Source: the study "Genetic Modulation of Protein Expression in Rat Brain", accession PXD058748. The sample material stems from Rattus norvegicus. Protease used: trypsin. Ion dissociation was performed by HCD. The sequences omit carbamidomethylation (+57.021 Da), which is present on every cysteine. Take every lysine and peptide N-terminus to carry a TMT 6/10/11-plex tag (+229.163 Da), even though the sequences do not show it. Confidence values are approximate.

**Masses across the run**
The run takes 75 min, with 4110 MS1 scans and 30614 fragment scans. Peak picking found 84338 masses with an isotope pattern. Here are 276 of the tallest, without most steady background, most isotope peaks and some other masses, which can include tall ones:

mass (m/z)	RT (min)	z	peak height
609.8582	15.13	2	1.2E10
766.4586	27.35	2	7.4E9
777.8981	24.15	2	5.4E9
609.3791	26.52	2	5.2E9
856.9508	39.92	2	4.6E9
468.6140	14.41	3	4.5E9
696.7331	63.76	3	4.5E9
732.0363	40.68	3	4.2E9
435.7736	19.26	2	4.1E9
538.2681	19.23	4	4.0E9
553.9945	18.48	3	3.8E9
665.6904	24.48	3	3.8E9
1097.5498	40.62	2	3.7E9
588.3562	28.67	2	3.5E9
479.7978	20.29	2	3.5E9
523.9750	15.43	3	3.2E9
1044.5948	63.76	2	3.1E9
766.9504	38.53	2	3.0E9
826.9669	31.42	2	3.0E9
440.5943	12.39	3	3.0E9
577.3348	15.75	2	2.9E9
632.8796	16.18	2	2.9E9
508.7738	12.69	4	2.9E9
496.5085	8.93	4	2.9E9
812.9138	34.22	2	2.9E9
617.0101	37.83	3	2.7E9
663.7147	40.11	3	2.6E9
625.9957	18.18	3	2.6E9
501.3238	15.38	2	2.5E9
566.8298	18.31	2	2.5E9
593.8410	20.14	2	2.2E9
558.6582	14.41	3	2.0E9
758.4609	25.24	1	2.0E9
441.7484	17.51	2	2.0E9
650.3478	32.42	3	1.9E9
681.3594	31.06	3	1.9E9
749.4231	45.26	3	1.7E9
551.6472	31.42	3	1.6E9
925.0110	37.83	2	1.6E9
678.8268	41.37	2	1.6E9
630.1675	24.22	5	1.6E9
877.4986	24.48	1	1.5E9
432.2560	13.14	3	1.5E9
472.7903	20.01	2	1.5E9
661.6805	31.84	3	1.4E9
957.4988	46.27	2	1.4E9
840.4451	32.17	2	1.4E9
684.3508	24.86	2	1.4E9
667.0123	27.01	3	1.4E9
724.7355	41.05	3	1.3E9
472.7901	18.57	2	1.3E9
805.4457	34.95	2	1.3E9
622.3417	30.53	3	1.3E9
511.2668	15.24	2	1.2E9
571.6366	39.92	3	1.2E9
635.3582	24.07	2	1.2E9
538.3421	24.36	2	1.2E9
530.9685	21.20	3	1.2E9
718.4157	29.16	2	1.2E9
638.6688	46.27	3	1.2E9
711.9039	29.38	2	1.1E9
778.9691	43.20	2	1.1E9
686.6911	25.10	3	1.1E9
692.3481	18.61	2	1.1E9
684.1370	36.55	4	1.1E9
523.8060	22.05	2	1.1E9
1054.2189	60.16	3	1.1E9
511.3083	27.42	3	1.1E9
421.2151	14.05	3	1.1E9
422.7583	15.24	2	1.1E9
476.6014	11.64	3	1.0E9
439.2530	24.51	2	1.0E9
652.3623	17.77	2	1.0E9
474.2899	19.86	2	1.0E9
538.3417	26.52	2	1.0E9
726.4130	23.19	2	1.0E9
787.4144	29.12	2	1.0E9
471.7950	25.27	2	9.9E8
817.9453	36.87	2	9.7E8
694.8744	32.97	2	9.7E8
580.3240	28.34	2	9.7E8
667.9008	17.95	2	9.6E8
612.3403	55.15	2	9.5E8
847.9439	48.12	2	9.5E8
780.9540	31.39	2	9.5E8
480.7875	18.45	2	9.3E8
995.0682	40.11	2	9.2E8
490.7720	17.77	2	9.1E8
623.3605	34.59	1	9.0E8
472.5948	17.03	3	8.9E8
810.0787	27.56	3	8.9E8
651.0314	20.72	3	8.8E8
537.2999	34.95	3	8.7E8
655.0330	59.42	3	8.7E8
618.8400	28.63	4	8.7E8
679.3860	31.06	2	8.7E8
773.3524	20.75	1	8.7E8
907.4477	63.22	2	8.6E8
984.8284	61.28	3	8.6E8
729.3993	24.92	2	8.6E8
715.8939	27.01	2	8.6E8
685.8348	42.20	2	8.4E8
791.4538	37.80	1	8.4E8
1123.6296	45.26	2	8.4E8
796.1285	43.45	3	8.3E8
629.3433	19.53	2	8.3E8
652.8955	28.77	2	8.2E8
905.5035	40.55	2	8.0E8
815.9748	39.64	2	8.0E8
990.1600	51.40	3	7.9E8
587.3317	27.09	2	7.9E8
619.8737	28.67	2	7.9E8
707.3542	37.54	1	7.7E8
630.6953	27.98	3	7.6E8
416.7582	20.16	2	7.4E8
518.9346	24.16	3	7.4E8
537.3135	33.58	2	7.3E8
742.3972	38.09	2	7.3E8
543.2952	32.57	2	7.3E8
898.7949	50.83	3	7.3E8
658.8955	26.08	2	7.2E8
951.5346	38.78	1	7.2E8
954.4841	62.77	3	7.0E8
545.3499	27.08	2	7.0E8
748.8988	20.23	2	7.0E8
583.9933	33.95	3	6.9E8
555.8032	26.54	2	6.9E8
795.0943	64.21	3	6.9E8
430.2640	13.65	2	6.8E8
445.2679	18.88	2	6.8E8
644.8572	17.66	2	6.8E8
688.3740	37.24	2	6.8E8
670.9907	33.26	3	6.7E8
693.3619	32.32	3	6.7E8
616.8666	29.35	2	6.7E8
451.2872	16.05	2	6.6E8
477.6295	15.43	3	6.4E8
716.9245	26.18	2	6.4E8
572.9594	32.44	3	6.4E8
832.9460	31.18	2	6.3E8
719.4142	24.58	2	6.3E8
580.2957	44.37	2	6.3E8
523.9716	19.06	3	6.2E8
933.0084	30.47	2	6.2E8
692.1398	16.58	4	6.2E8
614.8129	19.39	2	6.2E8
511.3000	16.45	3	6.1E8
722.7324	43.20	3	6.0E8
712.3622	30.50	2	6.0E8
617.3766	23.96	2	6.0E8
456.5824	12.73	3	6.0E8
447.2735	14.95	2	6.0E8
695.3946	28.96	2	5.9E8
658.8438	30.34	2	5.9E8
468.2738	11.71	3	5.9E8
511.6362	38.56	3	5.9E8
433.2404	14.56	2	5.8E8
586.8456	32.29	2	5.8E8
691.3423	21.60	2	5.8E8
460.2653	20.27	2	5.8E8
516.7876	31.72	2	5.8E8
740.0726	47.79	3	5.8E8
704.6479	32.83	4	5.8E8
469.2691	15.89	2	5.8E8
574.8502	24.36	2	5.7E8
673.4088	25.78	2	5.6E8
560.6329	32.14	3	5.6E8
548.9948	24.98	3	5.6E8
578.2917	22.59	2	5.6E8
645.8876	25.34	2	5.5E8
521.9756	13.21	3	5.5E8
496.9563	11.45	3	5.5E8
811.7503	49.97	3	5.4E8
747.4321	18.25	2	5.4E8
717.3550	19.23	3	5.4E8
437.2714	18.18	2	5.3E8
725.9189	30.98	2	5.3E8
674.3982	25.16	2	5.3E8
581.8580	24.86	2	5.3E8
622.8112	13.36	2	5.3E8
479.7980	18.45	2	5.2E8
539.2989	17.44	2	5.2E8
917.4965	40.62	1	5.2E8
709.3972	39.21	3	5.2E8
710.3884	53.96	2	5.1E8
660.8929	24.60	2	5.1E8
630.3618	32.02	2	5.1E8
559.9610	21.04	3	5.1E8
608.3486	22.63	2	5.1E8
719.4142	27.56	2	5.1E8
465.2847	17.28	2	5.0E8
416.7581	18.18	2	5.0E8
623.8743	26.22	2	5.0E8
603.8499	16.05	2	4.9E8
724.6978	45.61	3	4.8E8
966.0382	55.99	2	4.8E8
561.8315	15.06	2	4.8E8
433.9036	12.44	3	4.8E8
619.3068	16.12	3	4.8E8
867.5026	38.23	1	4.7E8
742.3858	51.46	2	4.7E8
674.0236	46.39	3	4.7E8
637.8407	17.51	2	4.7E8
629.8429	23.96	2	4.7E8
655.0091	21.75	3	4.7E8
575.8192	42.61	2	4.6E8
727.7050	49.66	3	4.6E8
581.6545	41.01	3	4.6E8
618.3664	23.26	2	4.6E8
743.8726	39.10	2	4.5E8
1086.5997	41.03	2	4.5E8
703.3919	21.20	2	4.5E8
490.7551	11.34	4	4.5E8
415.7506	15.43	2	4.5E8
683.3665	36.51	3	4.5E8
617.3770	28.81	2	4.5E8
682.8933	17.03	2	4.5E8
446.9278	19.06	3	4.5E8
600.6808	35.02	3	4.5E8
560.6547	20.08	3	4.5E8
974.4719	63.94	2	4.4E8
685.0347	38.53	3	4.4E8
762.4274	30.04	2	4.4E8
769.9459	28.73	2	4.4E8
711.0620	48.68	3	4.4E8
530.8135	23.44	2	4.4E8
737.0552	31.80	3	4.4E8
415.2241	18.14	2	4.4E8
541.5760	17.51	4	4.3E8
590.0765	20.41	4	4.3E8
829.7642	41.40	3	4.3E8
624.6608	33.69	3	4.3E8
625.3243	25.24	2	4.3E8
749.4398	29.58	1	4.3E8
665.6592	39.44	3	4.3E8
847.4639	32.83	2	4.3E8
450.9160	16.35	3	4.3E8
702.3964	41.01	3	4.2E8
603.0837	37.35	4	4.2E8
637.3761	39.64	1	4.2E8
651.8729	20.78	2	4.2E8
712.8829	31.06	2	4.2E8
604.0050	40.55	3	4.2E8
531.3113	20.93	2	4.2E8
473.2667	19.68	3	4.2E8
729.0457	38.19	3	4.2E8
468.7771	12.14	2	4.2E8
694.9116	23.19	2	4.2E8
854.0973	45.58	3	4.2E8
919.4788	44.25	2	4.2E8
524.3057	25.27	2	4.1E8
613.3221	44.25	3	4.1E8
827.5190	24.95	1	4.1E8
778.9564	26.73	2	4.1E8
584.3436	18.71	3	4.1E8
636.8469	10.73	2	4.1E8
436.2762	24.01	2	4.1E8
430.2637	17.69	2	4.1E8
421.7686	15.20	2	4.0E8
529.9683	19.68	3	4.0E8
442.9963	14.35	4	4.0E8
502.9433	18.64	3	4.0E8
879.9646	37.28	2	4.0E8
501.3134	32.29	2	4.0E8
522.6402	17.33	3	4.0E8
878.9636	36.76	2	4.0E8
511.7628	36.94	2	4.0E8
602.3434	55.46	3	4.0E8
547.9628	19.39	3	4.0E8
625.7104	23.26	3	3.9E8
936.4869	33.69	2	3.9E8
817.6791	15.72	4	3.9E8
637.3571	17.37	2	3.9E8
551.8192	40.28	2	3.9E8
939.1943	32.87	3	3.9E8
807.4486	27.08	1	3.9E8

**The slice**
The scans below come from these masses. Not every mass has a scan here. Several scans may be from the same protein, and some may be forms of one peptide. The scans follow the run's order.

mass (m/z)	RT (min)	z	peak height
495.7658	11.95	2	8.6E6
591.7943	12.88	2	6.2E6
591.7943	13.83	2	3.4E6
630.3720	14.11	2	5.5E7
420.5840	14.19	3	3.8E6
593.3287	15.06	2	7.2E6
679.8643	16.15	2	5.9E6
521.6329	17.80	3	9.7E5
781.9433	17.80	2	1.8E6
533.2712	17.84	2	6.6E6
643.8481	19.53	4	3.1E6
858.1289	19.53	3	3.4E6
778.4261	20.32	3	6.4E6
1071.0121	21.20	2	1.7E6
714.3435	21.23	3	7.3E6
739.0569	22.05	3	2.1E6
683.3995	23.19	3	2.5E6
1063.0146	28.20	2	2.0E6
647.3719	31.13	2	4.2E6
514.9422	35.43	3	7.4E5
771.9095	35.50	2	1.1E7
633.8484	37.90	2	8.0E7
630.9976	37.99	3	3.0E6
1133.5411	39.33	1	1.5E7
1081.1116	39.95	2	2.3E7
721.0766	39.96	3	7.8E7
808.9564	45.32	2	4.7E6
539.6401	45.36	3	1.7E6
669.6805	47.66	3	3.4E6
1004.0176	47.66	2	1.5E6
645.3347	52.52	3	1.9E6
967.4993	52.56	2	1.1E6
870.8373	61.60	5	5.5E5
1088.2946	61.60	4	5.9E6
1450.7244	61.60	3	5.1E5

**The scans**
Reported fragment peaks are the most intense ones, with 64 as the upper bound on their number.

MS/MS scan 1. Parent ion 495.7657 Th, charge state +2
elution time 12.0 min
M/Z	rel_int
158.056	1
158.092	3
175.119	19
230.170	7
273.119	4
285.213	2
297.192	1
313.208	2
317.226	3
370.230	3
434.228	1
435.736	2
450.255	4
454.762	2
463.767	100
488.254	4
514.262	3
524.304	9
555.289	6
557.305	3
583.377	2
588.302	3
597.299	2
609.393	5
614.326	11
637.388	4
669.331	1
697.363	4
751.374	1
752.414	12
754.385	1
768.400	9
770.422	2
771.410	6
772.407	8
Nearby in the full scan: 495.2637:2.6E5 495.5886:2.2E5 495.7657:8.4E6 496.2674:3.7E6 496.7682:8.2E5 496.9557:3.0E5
Proposed peptide: M(ox)GPGIDR - firm
Protein: Heterogeneous nuclear ribonucleoprotein M (Hnrnpm, Q62826)
Peak labels:
463.77  prec-CH4SO++
175.12  y1+
752.41  b6-CH4SO+
614.33  y6+
524.30  b4-CH4SO+
230.17  whole tag
637.39  b5-CH4SO+
273.12  y2-NH3+
370.23  b2-CH4SO+
557.31  y5+
158.09  y1-NH3+
588.30  b4+
597.30  y6-NH3+
434.23  b2+

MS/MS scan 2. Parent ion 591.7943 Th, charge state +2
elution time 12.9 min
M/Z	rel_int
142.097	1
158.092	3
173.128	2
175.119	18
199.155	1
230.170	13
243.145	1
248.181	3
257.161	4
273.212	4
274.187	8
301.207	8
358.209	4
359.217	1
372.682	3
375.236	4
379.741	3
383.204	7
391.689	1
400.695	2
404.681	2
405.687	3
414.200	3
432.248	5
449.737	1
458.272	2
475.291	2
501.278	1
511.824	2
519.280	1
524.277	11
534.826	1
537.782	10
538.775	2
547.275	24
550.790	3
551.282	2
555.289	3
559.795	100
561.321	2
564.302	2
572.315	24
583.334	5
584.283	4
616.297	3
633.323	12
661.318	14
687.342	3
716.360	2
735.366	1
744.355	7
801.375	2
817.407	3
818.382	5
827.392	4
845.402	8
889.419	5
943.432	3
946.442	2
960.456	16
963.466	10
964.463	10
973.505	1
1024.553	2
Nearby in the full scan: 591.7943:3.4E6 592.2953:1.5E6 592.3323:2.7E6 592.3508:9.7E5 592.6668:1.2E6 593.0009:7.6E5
Proposed peptide: AMDNM(ox)TVR - firm
Protein: Adrenal ferredoxin (Fdx1, A0A8I5Y749)
Peak labels:
559.80  prec-CH4SO++
547.28  b3+
572.32  y5-CH4SO+
175.12  y1+
661.32  b4+
230.17  whole tag
633.32  a4+
274.19  y2+
845.40  b6-CH4SO+
301.21  b1+
744.36  b5-CH4SO+
432.25  b2+
818.38  y7-CH4SO+
257.16  y2-NH3+
375.24  y3+
273.21  a1+
358.21  y3-NH3+
158.09  y1-NH3+
687.34  y6-CH4SO+
458.27  y4-CH4SO+
519.28  a3+

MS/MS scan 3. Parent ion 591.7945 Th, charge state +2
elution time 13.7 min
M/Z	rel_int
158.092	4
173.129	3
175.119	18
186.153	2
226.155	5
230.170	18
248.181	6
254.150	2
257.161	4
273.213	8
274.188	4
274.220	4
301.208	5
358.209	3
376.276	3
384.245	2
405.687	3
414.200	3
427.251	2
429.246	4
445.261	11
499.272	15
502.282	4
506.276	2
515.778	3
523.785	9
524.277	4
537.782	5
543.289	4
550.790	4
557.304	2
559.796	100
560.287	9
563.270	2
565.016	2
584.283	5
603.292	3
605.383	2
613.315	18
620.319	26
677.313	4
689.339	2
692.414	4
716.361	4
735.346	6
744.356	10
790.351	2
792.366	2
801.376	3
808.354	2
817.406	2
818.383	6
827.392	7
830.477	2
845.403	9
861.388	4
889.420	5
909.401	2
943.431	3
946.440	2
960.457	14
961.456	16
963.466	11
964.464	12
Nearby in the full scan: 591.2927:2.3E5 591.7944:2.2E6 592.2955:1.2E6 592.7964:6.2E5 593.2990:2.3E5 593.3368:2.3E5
Same precursor as scan 2. A modification may sit on another residue here, which would move the fragments between the two sites. The peaks in common include scan 2's b1+, y1+ and y2+.
Proposed peptide: AM(ox)DNMTVR - firm
Protein: Adrenal ferredoxin (Fdx1, A0A8I5Y749)
Peak labels:
559.80  prec-CH4SO++
620.32  y5+
613.32  b4-CH4SO+
175.12  y1+
230.17  whole tag
499.27  b3-CH4SO+
744.36  b5-CH4SO+
845.40  b6-CH4SO+
273.21  a1+
818.38  y7-CH4SO+
735.35  y6+
301.21  b1+
677.31  b4+
158.09  y1-NH3+
274.19  y2+
257.16  y2-NH3+
358.21  y3-NH3+
603.29  y5-NH3+
384.25  b2-CH4SO+
808.35  b5+
506.28  y4+
563.27  b3+
909.40  b6+

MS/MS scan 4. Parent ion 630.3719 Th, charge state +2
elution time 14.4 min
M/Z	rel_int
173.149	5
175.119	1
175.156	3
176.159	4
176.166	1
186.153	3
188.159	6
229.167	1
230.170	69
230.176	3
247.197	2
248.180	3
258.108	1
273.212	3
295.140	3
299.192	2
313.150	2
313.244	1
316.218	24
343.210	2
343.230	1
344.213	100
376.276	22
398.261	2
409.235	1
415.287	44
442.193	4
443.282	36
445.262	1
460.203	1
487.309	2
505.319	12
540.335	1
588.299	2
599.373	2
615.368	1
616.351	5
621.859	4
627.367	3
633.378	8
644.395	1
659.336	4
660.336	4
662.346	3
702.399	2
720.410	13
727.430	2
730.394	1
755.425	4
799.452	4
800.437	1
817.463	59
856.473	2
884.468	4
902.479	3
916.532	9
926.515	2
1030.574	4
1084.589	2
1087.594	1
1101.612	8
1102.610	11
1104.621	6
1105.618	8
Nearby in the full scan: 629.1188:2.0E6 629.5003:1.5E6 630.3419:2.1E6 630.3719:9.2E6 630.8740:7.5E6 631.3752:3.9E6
Proposed peptide: NVPSQEK - firm
Protein: Sodium-driven chloride bicarbonate exchanger (Slc4a10, Q80ZA5) (or a close relative)
Peak labels:
344.21  b1+
230.17  whole tag
817.46  y5+
415.29  a2+
443.28  b2+
316.22  a1+
376.28  y1+
720.41  y4+
505.32  y2+
916.53  y6+
633.38  y3+
616.35  y3-NH3+
799.45  y5-H2O+
442.19  PSQE internal
884.47  b6+
755.43  b5+
621.86  prec-NH3++
295.14  PSQ-H2O internal
627.37  b4+
313.15  PSQ internal
727.43  a5+
599.37  a4+
702.40  y4-H2O+
856.47  a6+
487.31  y2-H2O+
258.11  QE internal
409.24  y5++
615.37  y3-H2O+
800.44  y5-NH3+
540.34  b3+

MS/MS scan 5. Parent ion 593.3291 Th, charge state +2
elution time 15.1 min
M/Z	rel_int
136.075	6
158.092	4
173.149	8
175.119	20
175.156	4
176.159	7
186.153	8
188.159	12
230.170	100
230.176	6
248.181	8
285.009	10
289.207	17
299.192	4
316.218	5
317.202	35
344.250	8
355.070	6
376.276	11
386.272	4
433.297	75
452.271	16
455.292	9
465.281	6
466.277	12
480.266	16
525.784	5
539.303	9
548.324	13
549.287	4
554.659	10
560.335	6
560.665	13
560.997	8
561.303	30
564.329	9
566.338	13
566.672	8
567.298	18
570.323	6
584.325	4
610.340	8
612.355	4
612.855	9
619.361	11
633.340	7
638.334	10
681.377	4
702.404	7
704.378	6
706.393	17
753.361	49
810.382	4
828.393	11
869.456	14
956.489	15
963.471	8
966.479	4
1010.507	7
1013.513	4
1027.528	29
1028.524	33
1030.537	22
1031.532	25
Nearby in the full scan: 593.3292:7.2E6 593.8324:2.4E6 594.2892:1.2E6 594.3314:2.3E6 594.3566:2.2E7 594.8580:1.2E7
Proposed peptide: SYSADGK - firm
Protein: TGF-beta activated kinase 1/MAP3K7 binding protein 1 (Tab1, A0A0U1RRU5)
Peak labels:
230.17  whole tag
433.30  y2+
753.36  b5+
317.20  b1+
567.30  b3+
706.39  y5+
289.21  a1+
480.27  b2+
452.27  a2+
869.46  y6+
548.32  y3+
619.36  y4+
376.28  y1+
638.33  b4+
539.30  a3+
610.34  a4+
136.08  imm Y
584.33  prec-H2O++
810.38  b6+
549.29  b3-H2O+

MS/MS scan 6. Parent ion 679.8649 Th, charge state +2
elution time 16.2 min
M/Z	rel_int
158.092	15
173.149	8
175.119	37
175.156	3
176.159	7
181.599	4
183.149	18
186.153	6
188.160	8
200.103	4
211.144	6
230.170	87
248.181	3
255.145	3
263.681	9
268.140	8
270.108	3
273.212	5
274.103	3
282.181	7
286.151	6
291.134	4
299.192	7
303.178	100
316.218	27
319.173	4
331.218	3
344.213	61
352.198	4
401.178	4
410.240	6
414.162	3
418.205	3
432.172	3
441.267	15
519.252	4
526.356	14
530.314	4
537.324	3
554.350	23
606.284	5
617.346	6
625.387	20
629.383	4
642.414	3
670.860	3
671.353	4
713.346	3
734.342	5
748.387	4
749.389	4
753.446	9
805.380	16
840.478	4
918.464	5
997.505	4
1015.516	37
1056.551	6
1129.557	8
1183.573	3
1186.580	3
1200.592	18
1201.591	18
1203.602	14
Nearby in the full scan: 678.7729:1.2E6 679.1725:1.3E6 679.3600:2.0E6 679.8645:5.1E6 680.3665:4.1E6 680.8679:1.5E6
Proposed peptide: NPIAQSTDGAR - firm
Protein: F-box/SPRY domain-containing protein 1 (Fbxo45, P0CH38)
Peak labels:
303.18  y3+
230.17  whole tag
344.21  b1+
1015.52  y10+
175.12  y1+
316.22  a1+
554.35  b3+
625.39  b4+
183.15  PI-CO internal
805.38  y8+
158.09  y1-NH3+
441.27  b2+
526.36  a3+
753.45  b5+
282.18  PIA internal
211.14  PI internal
410.24  PIAQ internal
286.15  y3-NH3+
1056.55  b8+
918.46  y9+
734.34  y7+
606.28  y6+
519.25  y5+
200.10  AQ internal
997.51  y10-H2O+
840.48  b6+
401.18  y4-NH3+
671.35  prec-NH3++
418.21  y4+
537.32  b3-NH3+
274.10  TDG internal
432.17  QSTD internal
670.86  prec-H2O++

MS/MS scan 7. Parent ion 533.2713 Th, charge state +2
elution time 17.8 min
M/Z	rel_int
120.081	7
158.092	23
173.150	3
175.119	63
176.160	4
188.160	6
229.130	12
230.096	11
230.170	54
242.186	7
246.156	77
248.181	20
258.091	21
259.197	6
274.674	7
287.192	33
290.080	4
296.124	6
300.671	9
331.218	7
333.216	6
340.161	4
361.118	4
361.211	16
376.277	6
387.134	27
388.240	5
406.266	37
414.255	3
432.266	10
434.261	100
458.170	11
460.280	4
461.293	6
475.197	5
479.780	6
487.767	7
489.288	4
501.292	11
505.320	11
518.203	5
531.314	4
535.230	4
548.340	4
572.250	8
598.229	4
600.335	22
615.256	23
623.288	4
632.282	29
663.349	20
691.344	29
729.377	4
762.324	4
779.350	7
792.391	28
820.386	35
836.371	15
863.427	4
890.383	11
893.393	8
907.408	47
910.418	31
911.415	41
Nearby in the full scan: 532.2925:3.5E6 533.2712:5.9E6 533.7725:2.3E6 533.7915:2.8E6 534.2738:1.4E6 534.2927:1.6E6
Proposed peptide: GFPCEAR - firm
Protein: Huntingtin (Htt, P51111)
Peak labels:
434.26  b2+
246.16  y2+
175.12  y1+
230.17  whole tag
406.27  a2+
820.39  b5+
287.19  b1+
632.28  y5+
691.34  b4+
792.39  a5+
387.13  PCE internal
615.26  y5-NH3+
158.09  y1-NH3+
258.09  PC internal
663.35  a4+
229.13  y2-NH3+
458.17  PCEA internal
230.10  PC-CO internal
779.35  y6+
120.08  imm F
259.20  a1+
518.20  y4-NH3+
762.32  y6-NH3+
290.08  CE internal
361.12  CEA internal
535.23  y4+
531.31  b3+

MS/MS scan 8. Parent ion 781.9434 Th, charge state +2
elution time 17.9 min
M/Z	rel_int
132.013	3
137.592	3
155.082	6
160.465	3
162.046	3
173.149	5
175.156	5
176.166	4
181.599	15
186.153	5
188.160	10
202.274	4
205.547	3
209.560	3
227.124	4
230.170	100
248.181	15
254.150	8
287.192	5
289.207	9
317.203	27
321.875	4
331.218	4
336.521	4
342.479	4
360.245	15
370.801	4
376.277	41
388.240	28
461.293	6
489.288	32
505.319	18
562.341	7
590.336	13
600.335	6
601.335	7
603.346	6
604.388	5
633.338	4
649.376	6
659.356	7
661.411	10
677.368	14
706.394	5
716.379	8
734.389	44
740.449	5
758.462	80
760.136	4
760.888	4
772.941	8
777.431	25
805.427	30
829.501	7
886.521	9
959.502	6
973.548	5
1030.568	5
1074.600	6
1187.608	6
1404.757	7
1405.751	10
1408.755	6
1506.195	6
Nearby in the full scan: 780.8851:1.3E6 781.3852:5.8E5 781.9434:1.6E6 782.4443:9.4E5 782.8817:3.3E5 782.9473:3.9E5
Proposed peptide: SATTSGAPGVEK - firm
Protein: Ral GTPase-activating protein subunit alpha-2 (Ralgapa2, P86411)
Peak labels:
230.17  whole tag
758.46  y5+
734.39  b6+
376.28  y1+
489.29  b3+
805.43  b7+
388.24  b2+
317.20  b1+
777.43  a7+
505.32  y2+
360.25  a2+
677.37  b5+
590.34  b4+
661.41  y4+
886.52  y7+
289.21  a1+
772.94  prec-H2O++
254.15  PGV internal
716.38  b6-H2O+
829.50  y6+
659.36  b5-H2O+
562.34  a4+
1187.61  b11+
1074.60  y9+
959.50  b9+
461.29  a3+
649.38  a5+
155.08  PG internal
706.39  a6+
973.55  y8+
740.45  y5-H2O+
604.39  y3+

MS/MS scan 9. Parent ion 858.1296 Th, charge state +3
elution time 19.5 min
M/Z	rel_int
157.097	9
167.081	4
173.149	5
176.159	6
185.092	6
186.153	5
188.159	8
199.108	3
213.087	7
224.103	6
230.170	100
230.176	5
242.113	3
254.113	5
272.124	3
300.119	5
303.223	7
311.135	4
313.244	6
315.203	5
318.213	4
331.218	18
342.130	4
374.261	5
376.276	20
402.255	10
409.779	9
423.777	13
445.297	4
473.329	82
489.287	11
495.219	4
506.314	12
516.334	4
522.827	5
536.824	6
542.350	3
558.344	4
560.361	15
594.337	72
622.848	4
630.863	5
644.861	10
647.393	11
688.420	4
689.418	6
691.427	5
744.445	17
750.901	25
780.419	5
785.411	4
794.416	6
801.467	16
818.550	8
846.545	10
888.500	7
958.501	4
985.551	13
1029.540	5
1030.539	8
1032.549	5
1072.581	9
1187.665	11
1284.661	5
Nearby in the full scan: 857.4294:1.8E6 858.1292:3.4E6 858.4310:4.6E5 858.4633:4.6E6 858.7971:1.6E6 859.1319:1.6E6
Proposed peptide: TASKPEDTPDSPSGPSSPK - firm
Protein: Capping protein regulator and myosin 1 linker 1 (Carmil1, A0A8I6A2B1)
Peak labels:
230.17  whole tag
473.33  y2+
594.34  b7++
750.90  b10++
376.28  y1+
331.22  b1+
744.45  y5+
801.47  y6+
560.36  y3+
985.55  y8+
423.78  b4++
647.39  y4+
1187.67  b7+
489.29  b3+
402.26  b2+
846.55  b4+
644.86  b8++
157.10  SP-CO internal
1072.58  y9+
818.55  a4+
303.22  a1+
888.50  y7+
213.09  PD internal
224.10  PSG-H2O internal
185.09  SP internal
536.82  b6++
794.42  b11++
300.12  PDS internal
254.11  SPS-H2O internal
374.26  a2+
1284.66  y11+
342.13  PED internal
785.41  b11-H2O++
167.08  SP-H2O internal
516.33  ASK internal
445.30  SK internal
242.11  PSG internal
199.11  TP internal
542.35  y3-H2O+
272.12  SPS internal

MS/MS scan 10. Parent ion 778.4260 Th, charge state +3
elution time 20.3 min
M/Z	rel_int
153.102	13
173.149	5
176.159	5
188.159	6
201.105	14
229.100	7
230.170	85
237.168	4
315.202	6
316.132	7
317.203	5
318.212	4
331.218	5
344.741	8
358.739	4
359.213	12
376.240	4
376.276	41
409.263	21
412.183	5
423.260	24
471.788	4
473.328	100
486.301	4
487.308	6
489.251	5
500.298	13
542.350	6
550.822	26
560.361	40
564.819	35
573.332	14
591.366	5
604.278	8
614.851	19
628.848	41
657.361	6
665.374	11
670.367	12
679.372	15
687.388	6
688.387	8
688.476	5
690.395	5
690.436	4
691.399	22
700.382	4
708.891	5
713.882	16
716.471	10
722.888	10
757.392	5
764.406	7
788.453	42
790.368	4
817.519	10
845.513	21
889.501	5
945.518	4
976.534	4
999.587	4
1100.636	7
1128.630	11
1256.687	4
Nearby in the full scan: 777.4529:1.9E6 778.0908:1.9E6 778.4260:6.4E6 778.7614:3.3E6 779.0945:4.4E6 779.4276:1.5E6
Proposed peptide: EKEPGEQTSTPMSPK - firm
Protein: Huntingtin (Htt, P51111)
Peak labels:
473.33  y2+
230.17  whole tag
788.45  y5+
628.85  b7++
376.28  y1+
560.36  y3+
564.82  b6++
423.26  b3++
691.40  y4+
845.51  b3+
713.88  b9-H2O++
679.37  b8++
201.11  PM-CO internal
500.30  b5++
359.21  b1+
670.37  b8-H2O++
1128.63  b6+
817.52  a3+
722.89  b9++
716.47  b2+
316.13  PMS internal
229.10  PM internal
764.41  b10-H2O++
1100.64  a6+
487.31  KE internal
542.35  y3-H2O+
331.22  a1+
889.50  y6+
412.18  PGEQ internal
688.48  a2+
358.74  b2++
237.17  y2++
1256.69  b7+
976.53  y7+
471.79  b4++
999.59  b5+

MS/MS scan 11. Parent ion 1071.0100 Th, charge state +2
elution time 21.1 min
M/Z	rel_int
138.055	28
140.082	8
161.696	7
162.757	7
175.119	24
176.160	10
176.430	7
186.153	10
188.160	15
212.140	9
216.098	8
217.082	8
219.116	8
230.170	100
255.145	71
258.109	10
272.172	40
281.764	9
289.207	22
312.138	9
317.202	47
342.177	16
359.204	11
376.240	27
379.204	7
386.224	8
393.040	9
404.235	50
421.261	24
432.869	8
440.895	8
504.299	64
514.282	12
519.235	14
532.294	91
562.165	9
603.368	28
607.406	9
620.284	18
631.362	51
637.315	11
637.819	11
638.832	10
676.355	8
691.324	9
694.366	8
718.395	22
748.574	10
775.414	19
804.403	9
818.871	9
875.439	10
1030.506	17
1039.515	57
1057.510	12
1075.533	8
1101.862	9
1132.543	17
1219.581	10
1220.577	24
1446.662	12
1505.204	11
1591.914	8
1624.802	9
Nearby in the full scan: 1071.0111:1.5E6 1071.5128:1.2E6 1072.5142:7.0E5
Proposed peptide: SSQVSGM(ox)SEQALATCSPR - firm
Protein: General vesicular transport factor p115 (Uso1, P41542)
Peak labels:
230.17  whole tag
532.29  b3+
255.15  y2-NH3+
504.30  a3+
631.36  b4+
404.24  b2+
317.20  b1+
272.17  y2+
603.37  a4+
376.24  a2+
175.12  y1+
289.21  a1+
718.40  b5+
775.41  b6+
620.28  y5+
1132.54  y10+
342.18  y3-NH3+
519.24  y4+
514.28  b3-H2O+
1446.66  y14-CH4SO+
359.20  y3+
875.44  y8+
1219.58  y11+
258.11  EQ internal
691.32  y6+
804.40  y7+
216.10  SQ internal
217.08  SE internal
386.22  b2-H2O+

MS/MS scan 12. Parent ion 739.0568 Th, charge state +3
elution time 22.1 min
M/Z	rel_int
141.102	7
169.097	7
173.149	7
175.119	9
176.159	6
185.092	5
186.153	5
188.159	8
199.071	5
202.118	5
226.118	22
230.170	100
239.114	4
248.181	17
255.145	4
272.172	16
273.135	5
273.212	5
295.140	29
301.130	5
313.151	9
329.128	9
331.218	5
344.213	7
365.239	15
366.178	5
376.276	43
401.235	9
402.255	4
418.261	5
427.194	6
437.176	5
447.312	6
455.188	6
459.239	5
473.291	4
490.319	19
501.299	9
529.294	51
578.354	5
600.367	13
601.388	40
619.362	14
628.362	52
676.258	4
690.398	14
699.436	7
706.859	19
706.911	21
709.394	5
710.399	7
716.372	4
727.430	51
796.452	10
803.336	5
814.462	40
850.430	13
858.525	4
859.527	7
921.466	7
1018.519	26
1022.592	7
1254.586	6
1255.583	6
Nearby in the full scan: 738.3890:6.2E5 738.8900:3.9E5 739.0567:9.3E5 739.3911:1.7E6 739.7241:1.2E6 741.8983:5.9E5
Proposed peptide: NGQVVSPQSAPACAENK - firm
Protein: Sodium-driven chloride bicarbonate exchanger (Slc4a10, Q80ZA5)
Peak labels:
230.17  whole tag
628.36  b4+
727.43  b5+
529.29  b3+
376.28  y1+
814.46  b6+
295.14  SPQ-H2O internal
1018.52  y7+
226.12  PQ internal
490.32  y2+
619.36  y3+
690.40  y4+
850.43  y5+
600.37  a4+
796.45  b6-H2O+
501.30  a3+
401.24  b2+
313.15  SPQ internal
329.13  PAC internal
344.21  b1+
141.10  AP-CO internal
699.44  a5+
169.10  AP internal
921.47  y6+
710.40  b5-NH3+
185.09  SP internal
473.29  y2-NH3+

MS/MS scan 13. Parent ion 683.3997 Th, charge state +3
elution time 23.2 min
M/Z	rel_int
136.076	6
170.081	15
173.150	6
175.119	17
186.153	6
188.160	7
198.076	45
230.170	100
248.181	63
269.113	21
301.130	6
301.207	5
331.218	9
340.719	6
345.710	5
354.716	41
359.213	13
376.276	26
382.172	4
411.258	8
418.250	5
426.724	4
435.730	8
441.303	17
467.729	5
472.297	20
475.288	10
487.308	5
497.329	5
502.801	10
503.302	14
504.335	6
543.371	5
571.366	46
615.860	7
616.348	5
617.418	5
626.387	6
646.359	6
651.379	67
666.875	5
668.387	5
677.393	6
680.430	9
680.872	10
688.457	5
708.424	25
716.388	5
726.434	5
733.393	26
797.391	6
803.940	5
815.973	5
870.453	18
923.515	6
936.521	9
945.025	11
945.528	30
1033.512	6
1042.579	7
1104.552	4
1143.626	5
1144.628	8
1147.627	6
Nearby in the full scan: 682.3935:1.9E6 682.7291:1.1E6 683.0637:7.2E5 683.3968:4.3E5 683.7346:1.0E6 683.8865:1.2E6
Proposed peptide: TSPEKTEEALQK - good
Protein: Capping protein regulator and myosin 1 linker 1 (Carmil1, A0A8I6A2B1)
Peak labels:
230.17  whole tag
376.28  y1+
680.87  b8++
331.22  b1+
504.34  y2+
677.39  prec-H2O+++
688.46  y4+
716.39  b9++
418.25  b2+
616.35  b7++
815.97  y10++
487.31  a3+
617.42  y3+

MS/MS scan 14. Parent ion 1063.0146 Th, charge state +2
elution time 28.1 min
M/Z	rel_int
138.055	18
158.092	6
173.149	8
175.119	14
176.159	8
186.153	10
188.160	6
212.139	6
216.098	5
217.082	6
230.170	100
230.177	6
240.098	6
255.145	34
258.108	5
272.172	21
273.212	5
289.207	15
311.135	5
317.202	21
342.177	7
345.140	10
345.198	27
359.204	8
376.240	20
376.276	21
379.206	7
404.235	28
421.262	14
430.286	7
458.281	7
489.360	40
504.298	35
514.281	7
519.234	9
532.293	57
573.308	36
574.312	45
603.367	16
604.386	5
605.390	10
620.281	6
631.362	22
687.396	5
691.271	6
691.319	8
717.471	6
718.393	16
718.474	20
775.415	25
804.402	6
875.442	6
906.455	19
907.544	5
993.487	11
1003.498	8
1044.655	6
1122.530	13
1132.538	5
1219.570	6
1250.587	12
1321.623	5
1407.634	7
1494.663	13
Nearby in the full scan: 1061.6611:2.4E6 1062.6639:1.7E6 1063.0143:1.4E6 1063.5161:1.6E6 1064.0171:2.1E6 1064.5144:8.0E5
Relative to scan 11, this peptide measures about 15.99 Da lighter. Shared peaks include that scan's y3+, y4+, y5+, y6+, y7+, y8+, y10+ and y11+.
Proposed peptide: SSQVSGMSEQALATCSPR - firm
Protein: General vesicular transport factor p115 (Uso1, P41542)
Peak labels:
230.17  whole tag
532.29  b3+
504.30  a3+
255.15  y2-NH3+
404.24  b2+
775.42  b6+
631.36  b4+
272.17  y2+
317.20  b1+
376.24  a2+
906.46  b7+
718.39  b5+
603.37  a4+
289.21  a1+
175.12  y1+
1494.66  y14+
1122.53  b9+
1250.59  b10+
993.49  b8+
345.14  SEQ internal
519.23  y4+
1003.50  y9+
691.32  y6+
359.20  y3+
342.18  y3-NH3+
1407.63  y13+
514.28  b3-H2O+
620.28  y5+
875.44  y8+
240.10  EQ-H2O internal
158.09  y1-NH3+
1219.57  y11+
217.08  SE internal
804.40  y7+
216.10  SQ internal
1321.62  b11+
258.11  EQ internal
1132.54  y10+

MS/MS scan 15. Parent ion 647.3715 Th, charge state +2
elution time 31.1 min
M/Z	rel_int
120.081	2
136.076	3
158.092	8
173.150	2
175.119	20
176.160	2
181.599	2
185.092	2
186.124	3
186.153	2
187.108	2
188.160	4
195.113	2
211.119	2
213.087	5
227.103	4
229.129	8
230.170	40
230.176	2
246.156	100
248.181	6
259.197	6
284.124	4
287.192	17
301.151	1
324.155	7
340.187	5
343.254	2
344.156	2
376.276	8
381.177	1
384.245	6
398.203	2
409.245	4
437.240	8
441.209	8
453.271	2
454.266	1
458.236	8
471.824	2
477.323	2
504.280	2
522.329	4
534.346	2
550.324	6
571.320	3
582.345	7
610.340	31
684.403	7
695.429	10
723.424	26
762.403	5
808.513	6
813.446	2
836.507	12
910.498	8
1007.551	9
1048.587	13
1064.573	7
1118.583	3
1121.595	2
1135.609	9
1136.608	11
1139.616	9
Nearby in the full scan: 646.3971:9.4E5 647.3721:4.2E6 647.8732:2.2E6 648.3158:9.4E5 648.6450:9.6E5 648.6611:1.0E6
Proposed peptide: GPPELLPDAR - firm
Protein: Rho guanine nucleotide exchange factor 33 (Arhgef33, A0ABK0L5X8)
Peak labels:
246.16  y2+
230.17  whole tag
610.34  b4+
723.42  b5+
175.12  y1+
287.19  b1+
1048.59  b8+
836.51  b6+
695.43  a5+
1007.55  y9+
441.21  y4-NH3+
437.24  PPEL internal
458.24  y4+
229.13  y2-NH3+
910.50  y8+
158.09  y1-NH3+
582.35  a4+
684.40  y6+
324.16  PPE internal
384.25  b2+
550.32  PPELL internal
259.20  a1+
808.51  a6+
213.09  PD internal
340.19  PEL internal
284.12  PDA internal
227.10  PE internal
571.32  y5+
195.11  PP internal
344.16  y3-NH3+
185.09  PD-CO internal
813.45  y7+
504.28  y9++
453.27  PELL internal

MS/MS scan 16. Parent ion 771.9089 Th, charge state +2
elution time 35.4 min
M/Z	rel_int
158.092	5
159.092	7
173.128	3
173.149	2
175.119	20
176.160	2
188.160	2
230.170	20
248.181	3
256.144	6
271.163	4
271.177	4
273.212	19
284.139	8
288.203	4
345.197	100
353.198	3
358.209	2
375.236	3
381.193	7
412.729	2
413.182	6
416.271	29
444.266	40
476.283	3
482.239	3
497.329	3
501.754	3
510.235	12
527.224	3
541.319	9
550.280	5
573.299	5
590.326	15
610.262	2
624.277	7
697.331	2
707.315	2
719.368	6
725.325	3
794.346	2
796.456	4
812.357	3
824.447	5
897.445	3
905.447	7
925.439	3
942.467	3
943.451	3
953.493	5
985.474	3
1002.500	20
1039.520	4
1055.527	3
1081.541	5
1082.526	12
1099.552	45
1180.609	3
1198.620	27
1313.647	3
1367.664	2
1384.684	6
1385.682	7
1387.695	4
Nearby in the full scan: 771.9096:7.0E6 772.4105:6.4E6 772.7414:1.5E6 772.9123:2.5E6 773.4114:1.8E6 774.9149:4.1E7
Proposed peptide: DVPPWENTSLR - firm
Protein: Cyclin-G-associated kinase (Gak, P97874)
Peak labels:
345.20  b1+
1099.55  y9+
444.27  b2+
416.27  a2+
1198.62  y10+
1002.50  y8+
230.17  whole tag
175.12  y1+
590.33  y5+
510.24  PPWE internal
1082.53  y9-NH3+
541.32  b3+
284.14  PW internal
381.19  PPW internal
159.09  imm W
905.45  y7+
624.28  PPWEN internal
413.18  PWE internal
719.37  y6+
256.14  PW-CO internal
824.45  b5+
1081.54  y9-H2O+
550.28  y9++
953.49  b6+
158.09  y1-NH3+
573.30  y5-NH3+
796.46  a5+
288.20  y2+
271.18  y2-NH3+
375.24  y3+
476.28  y4+
501.75  y8++
527.22  PWEN internal
725.33  PPWENT internal
985.47  y8-NH3+
1180.61  y10-H2O+
358.21  y3-NH3+

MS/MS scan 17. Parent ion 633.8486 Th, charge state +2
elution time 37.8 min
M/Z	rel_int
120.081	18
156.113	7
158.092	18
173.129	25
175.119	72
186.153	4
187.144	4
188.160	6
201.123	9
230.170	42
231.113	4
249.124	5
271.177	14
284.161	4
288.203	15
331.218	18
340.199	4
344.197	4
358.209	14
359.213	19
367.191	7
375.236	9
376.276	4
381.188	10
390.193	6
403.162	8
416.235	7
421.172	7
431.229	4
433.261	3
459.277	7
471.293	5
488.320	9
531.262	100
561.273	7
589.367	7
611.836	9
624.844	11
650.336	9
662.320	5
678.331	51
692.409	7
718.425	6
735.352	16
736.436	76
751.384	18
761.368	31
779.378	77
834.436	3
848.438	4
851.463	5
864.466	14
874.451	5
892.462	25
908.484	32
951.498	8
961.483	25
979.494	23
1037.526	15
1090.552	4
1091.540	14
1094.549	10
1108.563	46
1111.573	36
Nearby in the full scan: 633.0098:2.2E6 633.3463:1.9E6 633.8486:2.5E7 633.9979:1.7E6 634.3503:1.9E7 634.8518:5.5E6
Proposed peptide: EGDFTLSLR - firm
Protein: Tripartite motif-containing protein 2 (Trim2, D3ZQG6)
Peak labels:
531.26  b3+
779.38  b5+
736.44  y6+
175.12  y1+
678.33  b4+
230.17  whole tag
908.48  y8+
761.37  b5-H2O+
892.46  b6+
173.13  LS-CO internal
961.48  b7-H2O+
979.49  b7+
359.21  b1+
120.08  imm F
751.38  a5+
158.09  y1-NH3+
331.22  a1+
288.20  y2+
271.18  y2-NH3+
358.21  y3-NH3+
864.47  a6+
624.84  prec-H2O++
375.24  y3+
201.12  LS internal
488.32  y4+
650.34  a4+
951.50  a7+
416.24  b2+
421.17  GDFT internal
589.37  y5+
718.43  y6-H2O+
874.45  b6-H2O+
471.29  y4-NH3+
851.46  y7+
249.12  FT internal
231.11  FT-H2O internal
834.44  y7-NH3+

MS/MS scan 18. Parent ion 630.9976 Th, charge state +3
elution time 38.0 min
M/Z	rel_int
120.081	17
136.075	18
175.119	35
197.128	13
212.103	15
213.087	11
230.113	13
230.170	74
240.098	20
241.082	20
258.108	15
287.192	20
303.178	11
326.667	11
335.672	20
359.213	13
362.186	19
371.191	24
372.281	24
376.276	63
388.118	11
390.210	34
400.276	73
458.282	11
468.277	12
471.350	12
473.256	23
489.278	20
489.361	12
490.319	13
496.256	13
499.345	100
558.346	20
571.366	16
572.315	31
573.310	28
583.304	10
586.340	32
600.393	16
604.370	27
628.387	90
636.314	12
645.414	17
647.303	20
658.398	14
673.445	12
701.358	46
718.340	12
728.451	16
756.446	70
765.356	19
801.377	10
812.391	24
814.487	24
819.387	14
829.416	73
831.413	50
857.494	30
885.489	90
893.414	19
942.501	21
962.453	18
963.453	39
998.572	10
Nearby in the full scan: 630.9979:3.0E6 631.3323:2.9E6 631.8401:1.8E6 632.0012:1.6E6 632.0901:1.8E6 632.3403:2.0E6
Proposed peptide: GIVEQEIQEM(ox)VSQR - firm
Protein: Huntingtin (Htt, P51111)
Peak labels:
499.35  b3+
628.39  b4+
885.49  b6+
230.17  whole tag
400.28  b2+
829.42  y7-CH4SO+
756.45  b5+
701.36  y6-CH4SO+
175.12  y1+
390.21  y3+
572.32  y5-CH4SO+
857.49  a6+
372.28  a2+
371.19  QEI internal
942.50  y8-CH4SO+
287.19  b1+
489.28  y4+
893.41  y7+
765.36  y6+
600.39  a4+
728.45  a5+
636.31  y5+
471.35  a3+
303.18  y2+
998.57  b7+

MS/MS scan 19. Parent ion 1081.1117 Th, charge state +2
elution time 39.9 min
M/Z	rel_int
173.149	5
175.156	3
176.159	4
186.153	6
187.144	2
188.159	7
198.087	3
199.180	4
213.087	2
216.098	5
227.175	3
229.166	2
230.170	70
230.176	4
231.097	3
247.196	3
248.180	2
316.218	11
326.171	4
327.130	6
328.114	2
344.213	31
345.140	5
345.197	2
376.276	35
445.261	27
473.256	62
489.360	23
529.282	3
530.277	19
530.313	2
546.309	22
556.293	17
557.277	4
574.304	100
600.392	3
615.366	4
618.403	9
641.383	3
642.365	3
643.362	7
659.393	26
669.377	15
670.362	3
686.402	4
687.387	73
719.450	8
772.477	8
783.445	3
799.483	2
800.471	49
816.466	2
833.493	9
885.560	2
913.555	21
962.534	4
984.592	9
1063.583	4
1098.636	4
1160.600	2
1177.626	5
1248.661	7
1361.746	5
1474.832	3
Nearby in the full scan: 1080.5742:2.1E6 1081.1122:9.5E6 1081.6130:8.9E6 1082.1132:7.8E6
Proposed peptide: NETIILANTENTELK - firm
Protein: Twinfilin-1 (Twf1, Q5RJR2)
Peak labels:
574.30  b3+
687.39  b4+
230.17  whole tag
473.26  b2+
800.47  b5+
376.28  y1+
344.21  b1+
445.26  a2+
659.39  a4+
489.36  y2+
546.31  a3+
913.56  b6+
556.29  b3-H2O+
669.38  b4-H2O+
316.22  a1+
618.40  y3+
833.49  y5+
984.59  b7+
719.45  y4+
772.48  a5+
1248.66  y9+
327.13  NTE-H2O internal
1177.63  y8+
216.10  NT internal
1361.75  y10+
345.14  NTE internal
1063.58  y7+
1098.64  b8+
962.53  y6+
199.18  II-CO internal
557.28  b3-NH3+
600.39  y3-H2O+
227.18  II internal
198.09  NT-H2O internal
1474.83  y11+
670.36  b4-NH3+
231.10  ET internal
783.45  b5-NH3+
816.47  y5-NH3+
1160.60  y8-NH3+
885.56  a6+
213.09  ET-H2O internal

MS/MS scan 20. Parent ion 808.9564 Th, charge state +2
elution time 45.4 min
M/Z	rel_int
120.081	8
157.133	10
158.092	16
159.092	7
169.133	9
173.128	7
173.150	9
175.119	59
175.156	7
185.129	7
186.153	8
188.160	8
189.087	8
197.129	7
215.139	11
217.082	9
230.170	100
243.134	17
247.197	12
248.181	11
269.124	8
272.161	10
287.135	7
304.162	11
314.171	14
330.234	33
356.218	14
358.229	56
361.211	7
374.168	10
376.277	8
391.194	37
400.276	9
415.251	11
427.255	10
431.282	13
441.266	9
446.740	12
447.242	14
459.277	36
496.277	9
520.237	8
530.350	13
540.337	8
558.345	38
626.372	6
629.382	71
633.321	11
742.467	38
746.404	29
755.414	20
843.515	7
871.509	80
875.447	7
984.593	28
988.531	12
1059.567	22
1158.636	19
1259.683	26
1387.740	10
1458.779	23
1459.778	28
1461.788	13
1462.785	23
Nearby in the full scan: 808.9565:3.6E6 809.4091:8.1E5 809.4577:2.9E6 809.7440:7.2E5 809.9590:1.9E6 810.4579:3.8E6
Proposed peptide: QTVALELLESER - firm
Protein: Rho guanine nucleotide exchange factor 33 (Arhgef33, A0ABK0L5X8)
Peak labels:
230.17  whole tag
871.51  b6+
629.38  b4+
175.12  y1+
358.23  b1+
558.35  b3+
742.47  b5+
391.19  y3+
459.28  b2+
330.23  a1+
746.40  y6+
984.59  b7+
1259.68  y11+
1059.57  y9+
1158.64  y10+
243.13  LE internal
158.09  y1-NH3+
314.17  ALE internal
356.22  LEL internal
530.35  a3+
431.28  a2+
988.53  y8+
633.32  y5+
304.16  y2+
215.14  LE-CO internal
272.16  TVA internal
157.13  AL-CO internal
374.17  y3-NH3+
427.26  ALEL internal
441.27  b2-H2O+
217.08  ES internal
540.34  b3-H2O+
520.24  y4+
189.09  ES-CO internal
875.45  y7+
843.52  a6+
287.14  y2-NH3+
185.13  AL internal

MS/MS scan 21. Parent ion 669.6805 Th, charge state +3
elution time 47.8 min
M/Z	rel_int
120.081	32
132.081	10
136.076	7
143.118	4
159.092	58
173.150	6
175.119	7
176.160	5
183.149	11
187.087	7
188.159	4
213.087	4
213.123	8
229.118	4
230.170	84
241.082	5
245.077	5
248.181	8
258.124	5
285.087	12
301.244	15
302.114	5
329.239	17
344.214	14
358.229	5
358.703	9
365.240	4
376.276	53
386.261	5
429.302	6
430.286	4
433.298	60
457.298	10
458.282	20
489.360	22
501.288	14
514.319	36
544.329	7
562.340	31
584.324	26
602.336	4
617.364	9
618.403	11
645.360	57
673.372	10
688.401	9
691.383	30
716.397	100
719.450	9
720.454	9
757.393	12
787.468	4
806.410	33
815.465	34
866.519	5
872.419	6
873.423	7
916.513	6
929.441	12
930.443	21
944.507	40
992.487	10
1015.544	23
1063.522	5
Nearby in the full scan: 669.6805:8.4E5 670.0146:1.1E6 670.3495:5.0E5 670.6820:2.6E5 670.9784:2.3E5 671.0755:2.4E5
Proposed peptide: NLGMAVEAWDEEGK - firm
Protein: Acetoacetyl-CoA synthetase (Aacs, Q9JMI1)
Peak labels:
716.40  b5+
230.17  whole tag
433.30  y2+
159.09  imm W
645.36  b4+
376.28  y1+
944.51  b7+
514.32  b3+
815.47  b6+
806.41  y5+
562.34  y3+
691.38  y4+
1015.54  b8+
344.21  b1+
457.30  b2+
673.37  y4-H2O+
992.49  y6+
688.40  a5+
617.36  a4+
544.33  y3-H2O+
429.30  a2+
916.51  a7+
302.11  WD internal
245.08  DE internal
1063.52  y7+
258.12  AW internal
229.12  VE internal
787.47  a6+

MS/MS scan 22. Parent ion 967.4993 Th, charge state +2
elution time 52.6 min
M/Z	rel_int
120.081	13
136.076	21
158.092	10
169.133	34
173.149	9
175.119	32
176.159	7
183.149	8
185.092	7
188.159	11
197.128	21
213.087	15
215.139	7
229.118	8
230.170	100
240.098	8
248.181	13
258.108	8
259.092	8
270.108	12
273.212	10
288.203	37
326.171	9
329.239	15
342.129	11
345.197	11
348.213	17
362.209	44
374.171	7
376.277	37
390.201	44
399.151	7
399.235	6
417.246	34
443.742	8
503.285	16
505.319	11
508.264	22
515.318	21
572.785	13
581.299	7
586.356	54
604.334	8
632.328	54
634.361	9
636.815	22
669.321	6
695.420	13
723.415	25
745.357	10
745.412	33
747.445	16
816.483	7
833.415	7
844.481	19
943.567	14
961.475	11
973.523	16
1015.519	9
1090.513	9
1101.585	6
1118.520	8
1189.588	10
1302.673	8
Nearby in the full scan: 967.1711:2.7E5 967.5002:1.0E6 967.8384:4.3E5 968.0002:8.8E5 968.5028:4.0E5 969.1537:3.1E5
Proposed peptide: CLELVEQFGPDELR - firm
Protein: FAST kinase domain-containing protein 4 (Tbrg4, Q5M9G9)
Peak labels:
230.17  whole tag
632.33  b3+
362.21  a1+
390.20  b1+
288.20  y2+
417.25  y3+
745.41  b4+
175.12  y1+
844.48  b5+
973.52  b6+
503.29  b2+
120.08  imm F
270.11  GPD internal
961.48  y8+
342.13  PDE internal
1189.59  y10+
158.09  y1-NH3+
1090.51  y9+
604.33  a3+
1302.67  y11+
833.42  y7+
816.48  a5+
399.15  GPDE internal
399.24  y3-H2O+
1101.59  b7+
669.32  y6-NH3+

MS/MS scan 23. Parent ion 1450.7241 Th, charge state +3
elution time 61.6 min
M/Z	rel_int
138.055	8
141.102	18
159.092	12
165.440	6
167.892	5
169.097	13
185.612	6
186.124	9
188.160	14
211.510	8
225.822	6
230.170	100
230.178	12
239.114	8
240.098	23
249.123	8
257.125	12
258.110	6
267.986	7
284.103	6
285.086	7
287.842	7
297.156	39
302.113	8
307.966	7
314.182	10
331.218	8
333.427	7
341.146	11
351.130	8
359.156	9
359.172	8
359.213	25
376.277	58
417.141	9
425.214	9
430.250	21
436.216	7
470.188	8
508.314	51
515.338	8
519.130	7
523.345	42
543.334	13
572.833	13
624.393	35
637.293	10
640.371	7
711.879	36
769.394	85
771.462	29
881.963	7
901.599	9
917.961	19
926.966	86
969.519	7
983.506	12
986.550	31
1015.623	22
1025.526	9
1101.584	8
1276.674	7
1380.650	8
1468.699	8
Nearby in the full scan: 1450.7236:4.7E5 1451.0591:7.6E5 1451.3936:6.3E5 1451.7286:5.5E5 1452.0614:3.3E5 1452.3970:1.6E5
Proposed peptide: EALKDEYDDLSDLTPAQQETLNDWDSQFTFK - firm
Protein: Membrane-associated progesterone receptor component 1 (Pgrmc1, P70580)
Peak labels:
230.17  whole tag
926.97  b12++
769.39  b9++
376.28  y1+
508.31  b5++
523.35  y2+
297.16  PAQ internal
711.88  b8++
624.39  y3+
986.55  y6+
771.46  y4+
359.21  b1+
240.10  QE-H2O internal
1015.62  b5+
430.25  b2+
917.96  b12-H2O++
141.10  PA-CO internal
572.83  b6++
543.33  b3+
169.10  PA internal
257.13  QQ internal
983.51  b13++
159.09  imm W
341.15  QET-H2O internal
359.16  QET internal
1025.53  b14-NH3++
417.14  DWD internal
425.21  PAQQ internal
302.11  DW internal
1101.58  y7+
515.34  a3+
331.22  a1+
249.12  FT internal
969.52  y6-NH3+
258.11  QE internal

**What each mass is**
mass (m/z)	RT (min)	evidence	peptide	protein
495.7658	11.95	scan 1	M(ox)GPGIDR	Hnrnpm
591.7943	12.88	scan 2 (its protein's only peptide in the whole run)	AMDNM(ox)TVR	Fdx1 (rests on one peptide)
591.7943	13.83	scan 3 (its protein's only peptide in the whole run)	AM(ox)DNMTVR	Fdx1 (rests on one peptide)
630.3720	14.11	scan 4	NVPSQEK	Slc4a10 (or a close relative)
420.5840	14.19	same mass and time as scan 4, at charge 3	NVPSQEK	Slc4a10 (or a close relative)
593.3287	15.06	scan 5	SYSADGK	Tab1
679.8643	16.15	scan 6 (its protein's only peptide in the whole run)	NPIAQSTDGAR	Fbxo45 (rests on one peptide)
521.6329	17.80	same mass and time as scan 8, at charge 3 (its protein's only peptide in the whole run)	SATTSGAPGVEK	Ralgapa2 (rests on one peptide)
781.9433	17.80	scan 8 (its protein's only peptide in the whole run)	SATTSGAPGVEK	Ralgapa2 (rests on one peptide)
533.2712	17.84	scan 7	GFPCEAR	Htt
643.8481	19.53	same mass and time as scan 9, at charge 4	TASKPEDTPDSPSGPSSPK	Carmil1
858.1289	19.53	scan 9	TASKPEDTPDSPSGPSSPK	Carmil1
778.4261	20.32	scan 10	EKEPGEQTSTPMSPK	Htt
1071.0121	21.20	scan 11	SSQVSGM(ox)SEQALATCSPR	Uso1
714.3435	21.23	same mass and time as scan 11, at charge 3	SSQVSGM(ox)SEQALATCSPR	Uso1
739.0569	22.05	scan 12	NGQVVSPQSAPACAENK	Slc4a10
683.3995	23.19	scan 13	TSPEKTEEALQK	Carmil1
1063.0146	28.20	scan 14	SSQVSGMSEQALATCSPR	Uso1
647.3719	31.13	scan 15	GPPELLPDAR	Arhgef33
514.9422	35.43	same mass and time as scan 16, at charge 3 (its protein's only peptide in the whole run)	DVPPWENTSLR	Gak (rests on one peptide)
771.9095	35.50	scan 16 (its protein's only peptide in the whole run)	DVPPWENTSLR	Gak (rests on one peptide)
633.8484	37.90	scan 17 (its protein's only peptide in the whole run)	EGDFTLSLR	Trim2 (rests on one peptide)
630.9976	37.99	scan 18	GIVEQEIQEM(ox)VSQR	Htt
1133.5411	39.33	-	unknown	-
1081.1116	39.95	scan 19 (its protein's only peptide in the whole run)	NETIILANTENTELK	Twf1 (rests on one peptide)
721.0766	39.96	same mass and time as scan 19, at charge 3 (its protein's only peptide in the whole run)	NETIILANTENTELK	Twf1 (rests on one peptide)
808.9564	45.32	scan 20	QTVALELLESER	Arhgef33
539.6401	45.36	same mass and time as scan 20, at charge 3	QTVALELLESER	Arhgef33
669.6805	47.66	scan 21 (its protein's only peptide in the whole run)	NLGMAVEAWDEEGK	Aacs (rests on one peptide)
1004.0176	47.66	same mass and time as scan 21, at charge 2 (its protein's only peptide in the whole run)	NLGMAVEAWDEEGK	Aacs (rests on one peptide)
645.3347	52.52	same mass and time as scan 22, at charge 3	CLELVEQFGPDELR	Tbrg4
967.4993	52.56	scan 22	CLELVEQFGPDELR	Tbrg4
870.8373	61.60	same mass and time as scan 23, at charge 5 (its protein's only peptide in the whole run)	EALKDEYDDLSDLTPAQQETLNDWDSQFTFK	Pgrmc1 (rests on one peptide)
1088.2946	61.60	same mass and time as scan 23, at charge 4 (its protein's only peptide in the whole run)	EALKDEYDDLSDLTPAQQETLNDWDSQFTFK	Pgrmc1 (rests on one peptide)
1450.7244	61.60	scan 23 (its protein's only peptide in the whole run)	EALKDEYDDLSDLTPAQQETLNDWDSQFTFK	Pgrmc1 (rests on one peptide)

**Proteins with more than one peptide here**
- Scans 4 and 12: 2 peptides of Sodium-driven chloride bicarbonate exchanger (Slc4a10, Q80ZA5). These scans cover residues 255-271 and 442-448 of its 1117 residues. 1 of the peptides could also come from a close relative.
- Scans 7, 10 and 18: 3 peptides of Huntingtin (Htt, P51111). These scans cover residues 1158-1172, 2520-2533 and 2936-2942 of its 3110 residues.
- Scans 9 and 13: 2 peptides of Capping protein regulator and myosin 1 linker 1 (Carmil1, A0A8I6A2B1). These scans cover residues 645-656 and 1281-1299 of its 1423 residues.
- Scans 15 and 20: 2 peptides of Rho guanine nucleotide exchange factor 33 (Arhgef33, A0ABK0L5X8). These scans cover residues 273-284 and 607-616 of its 874 residues.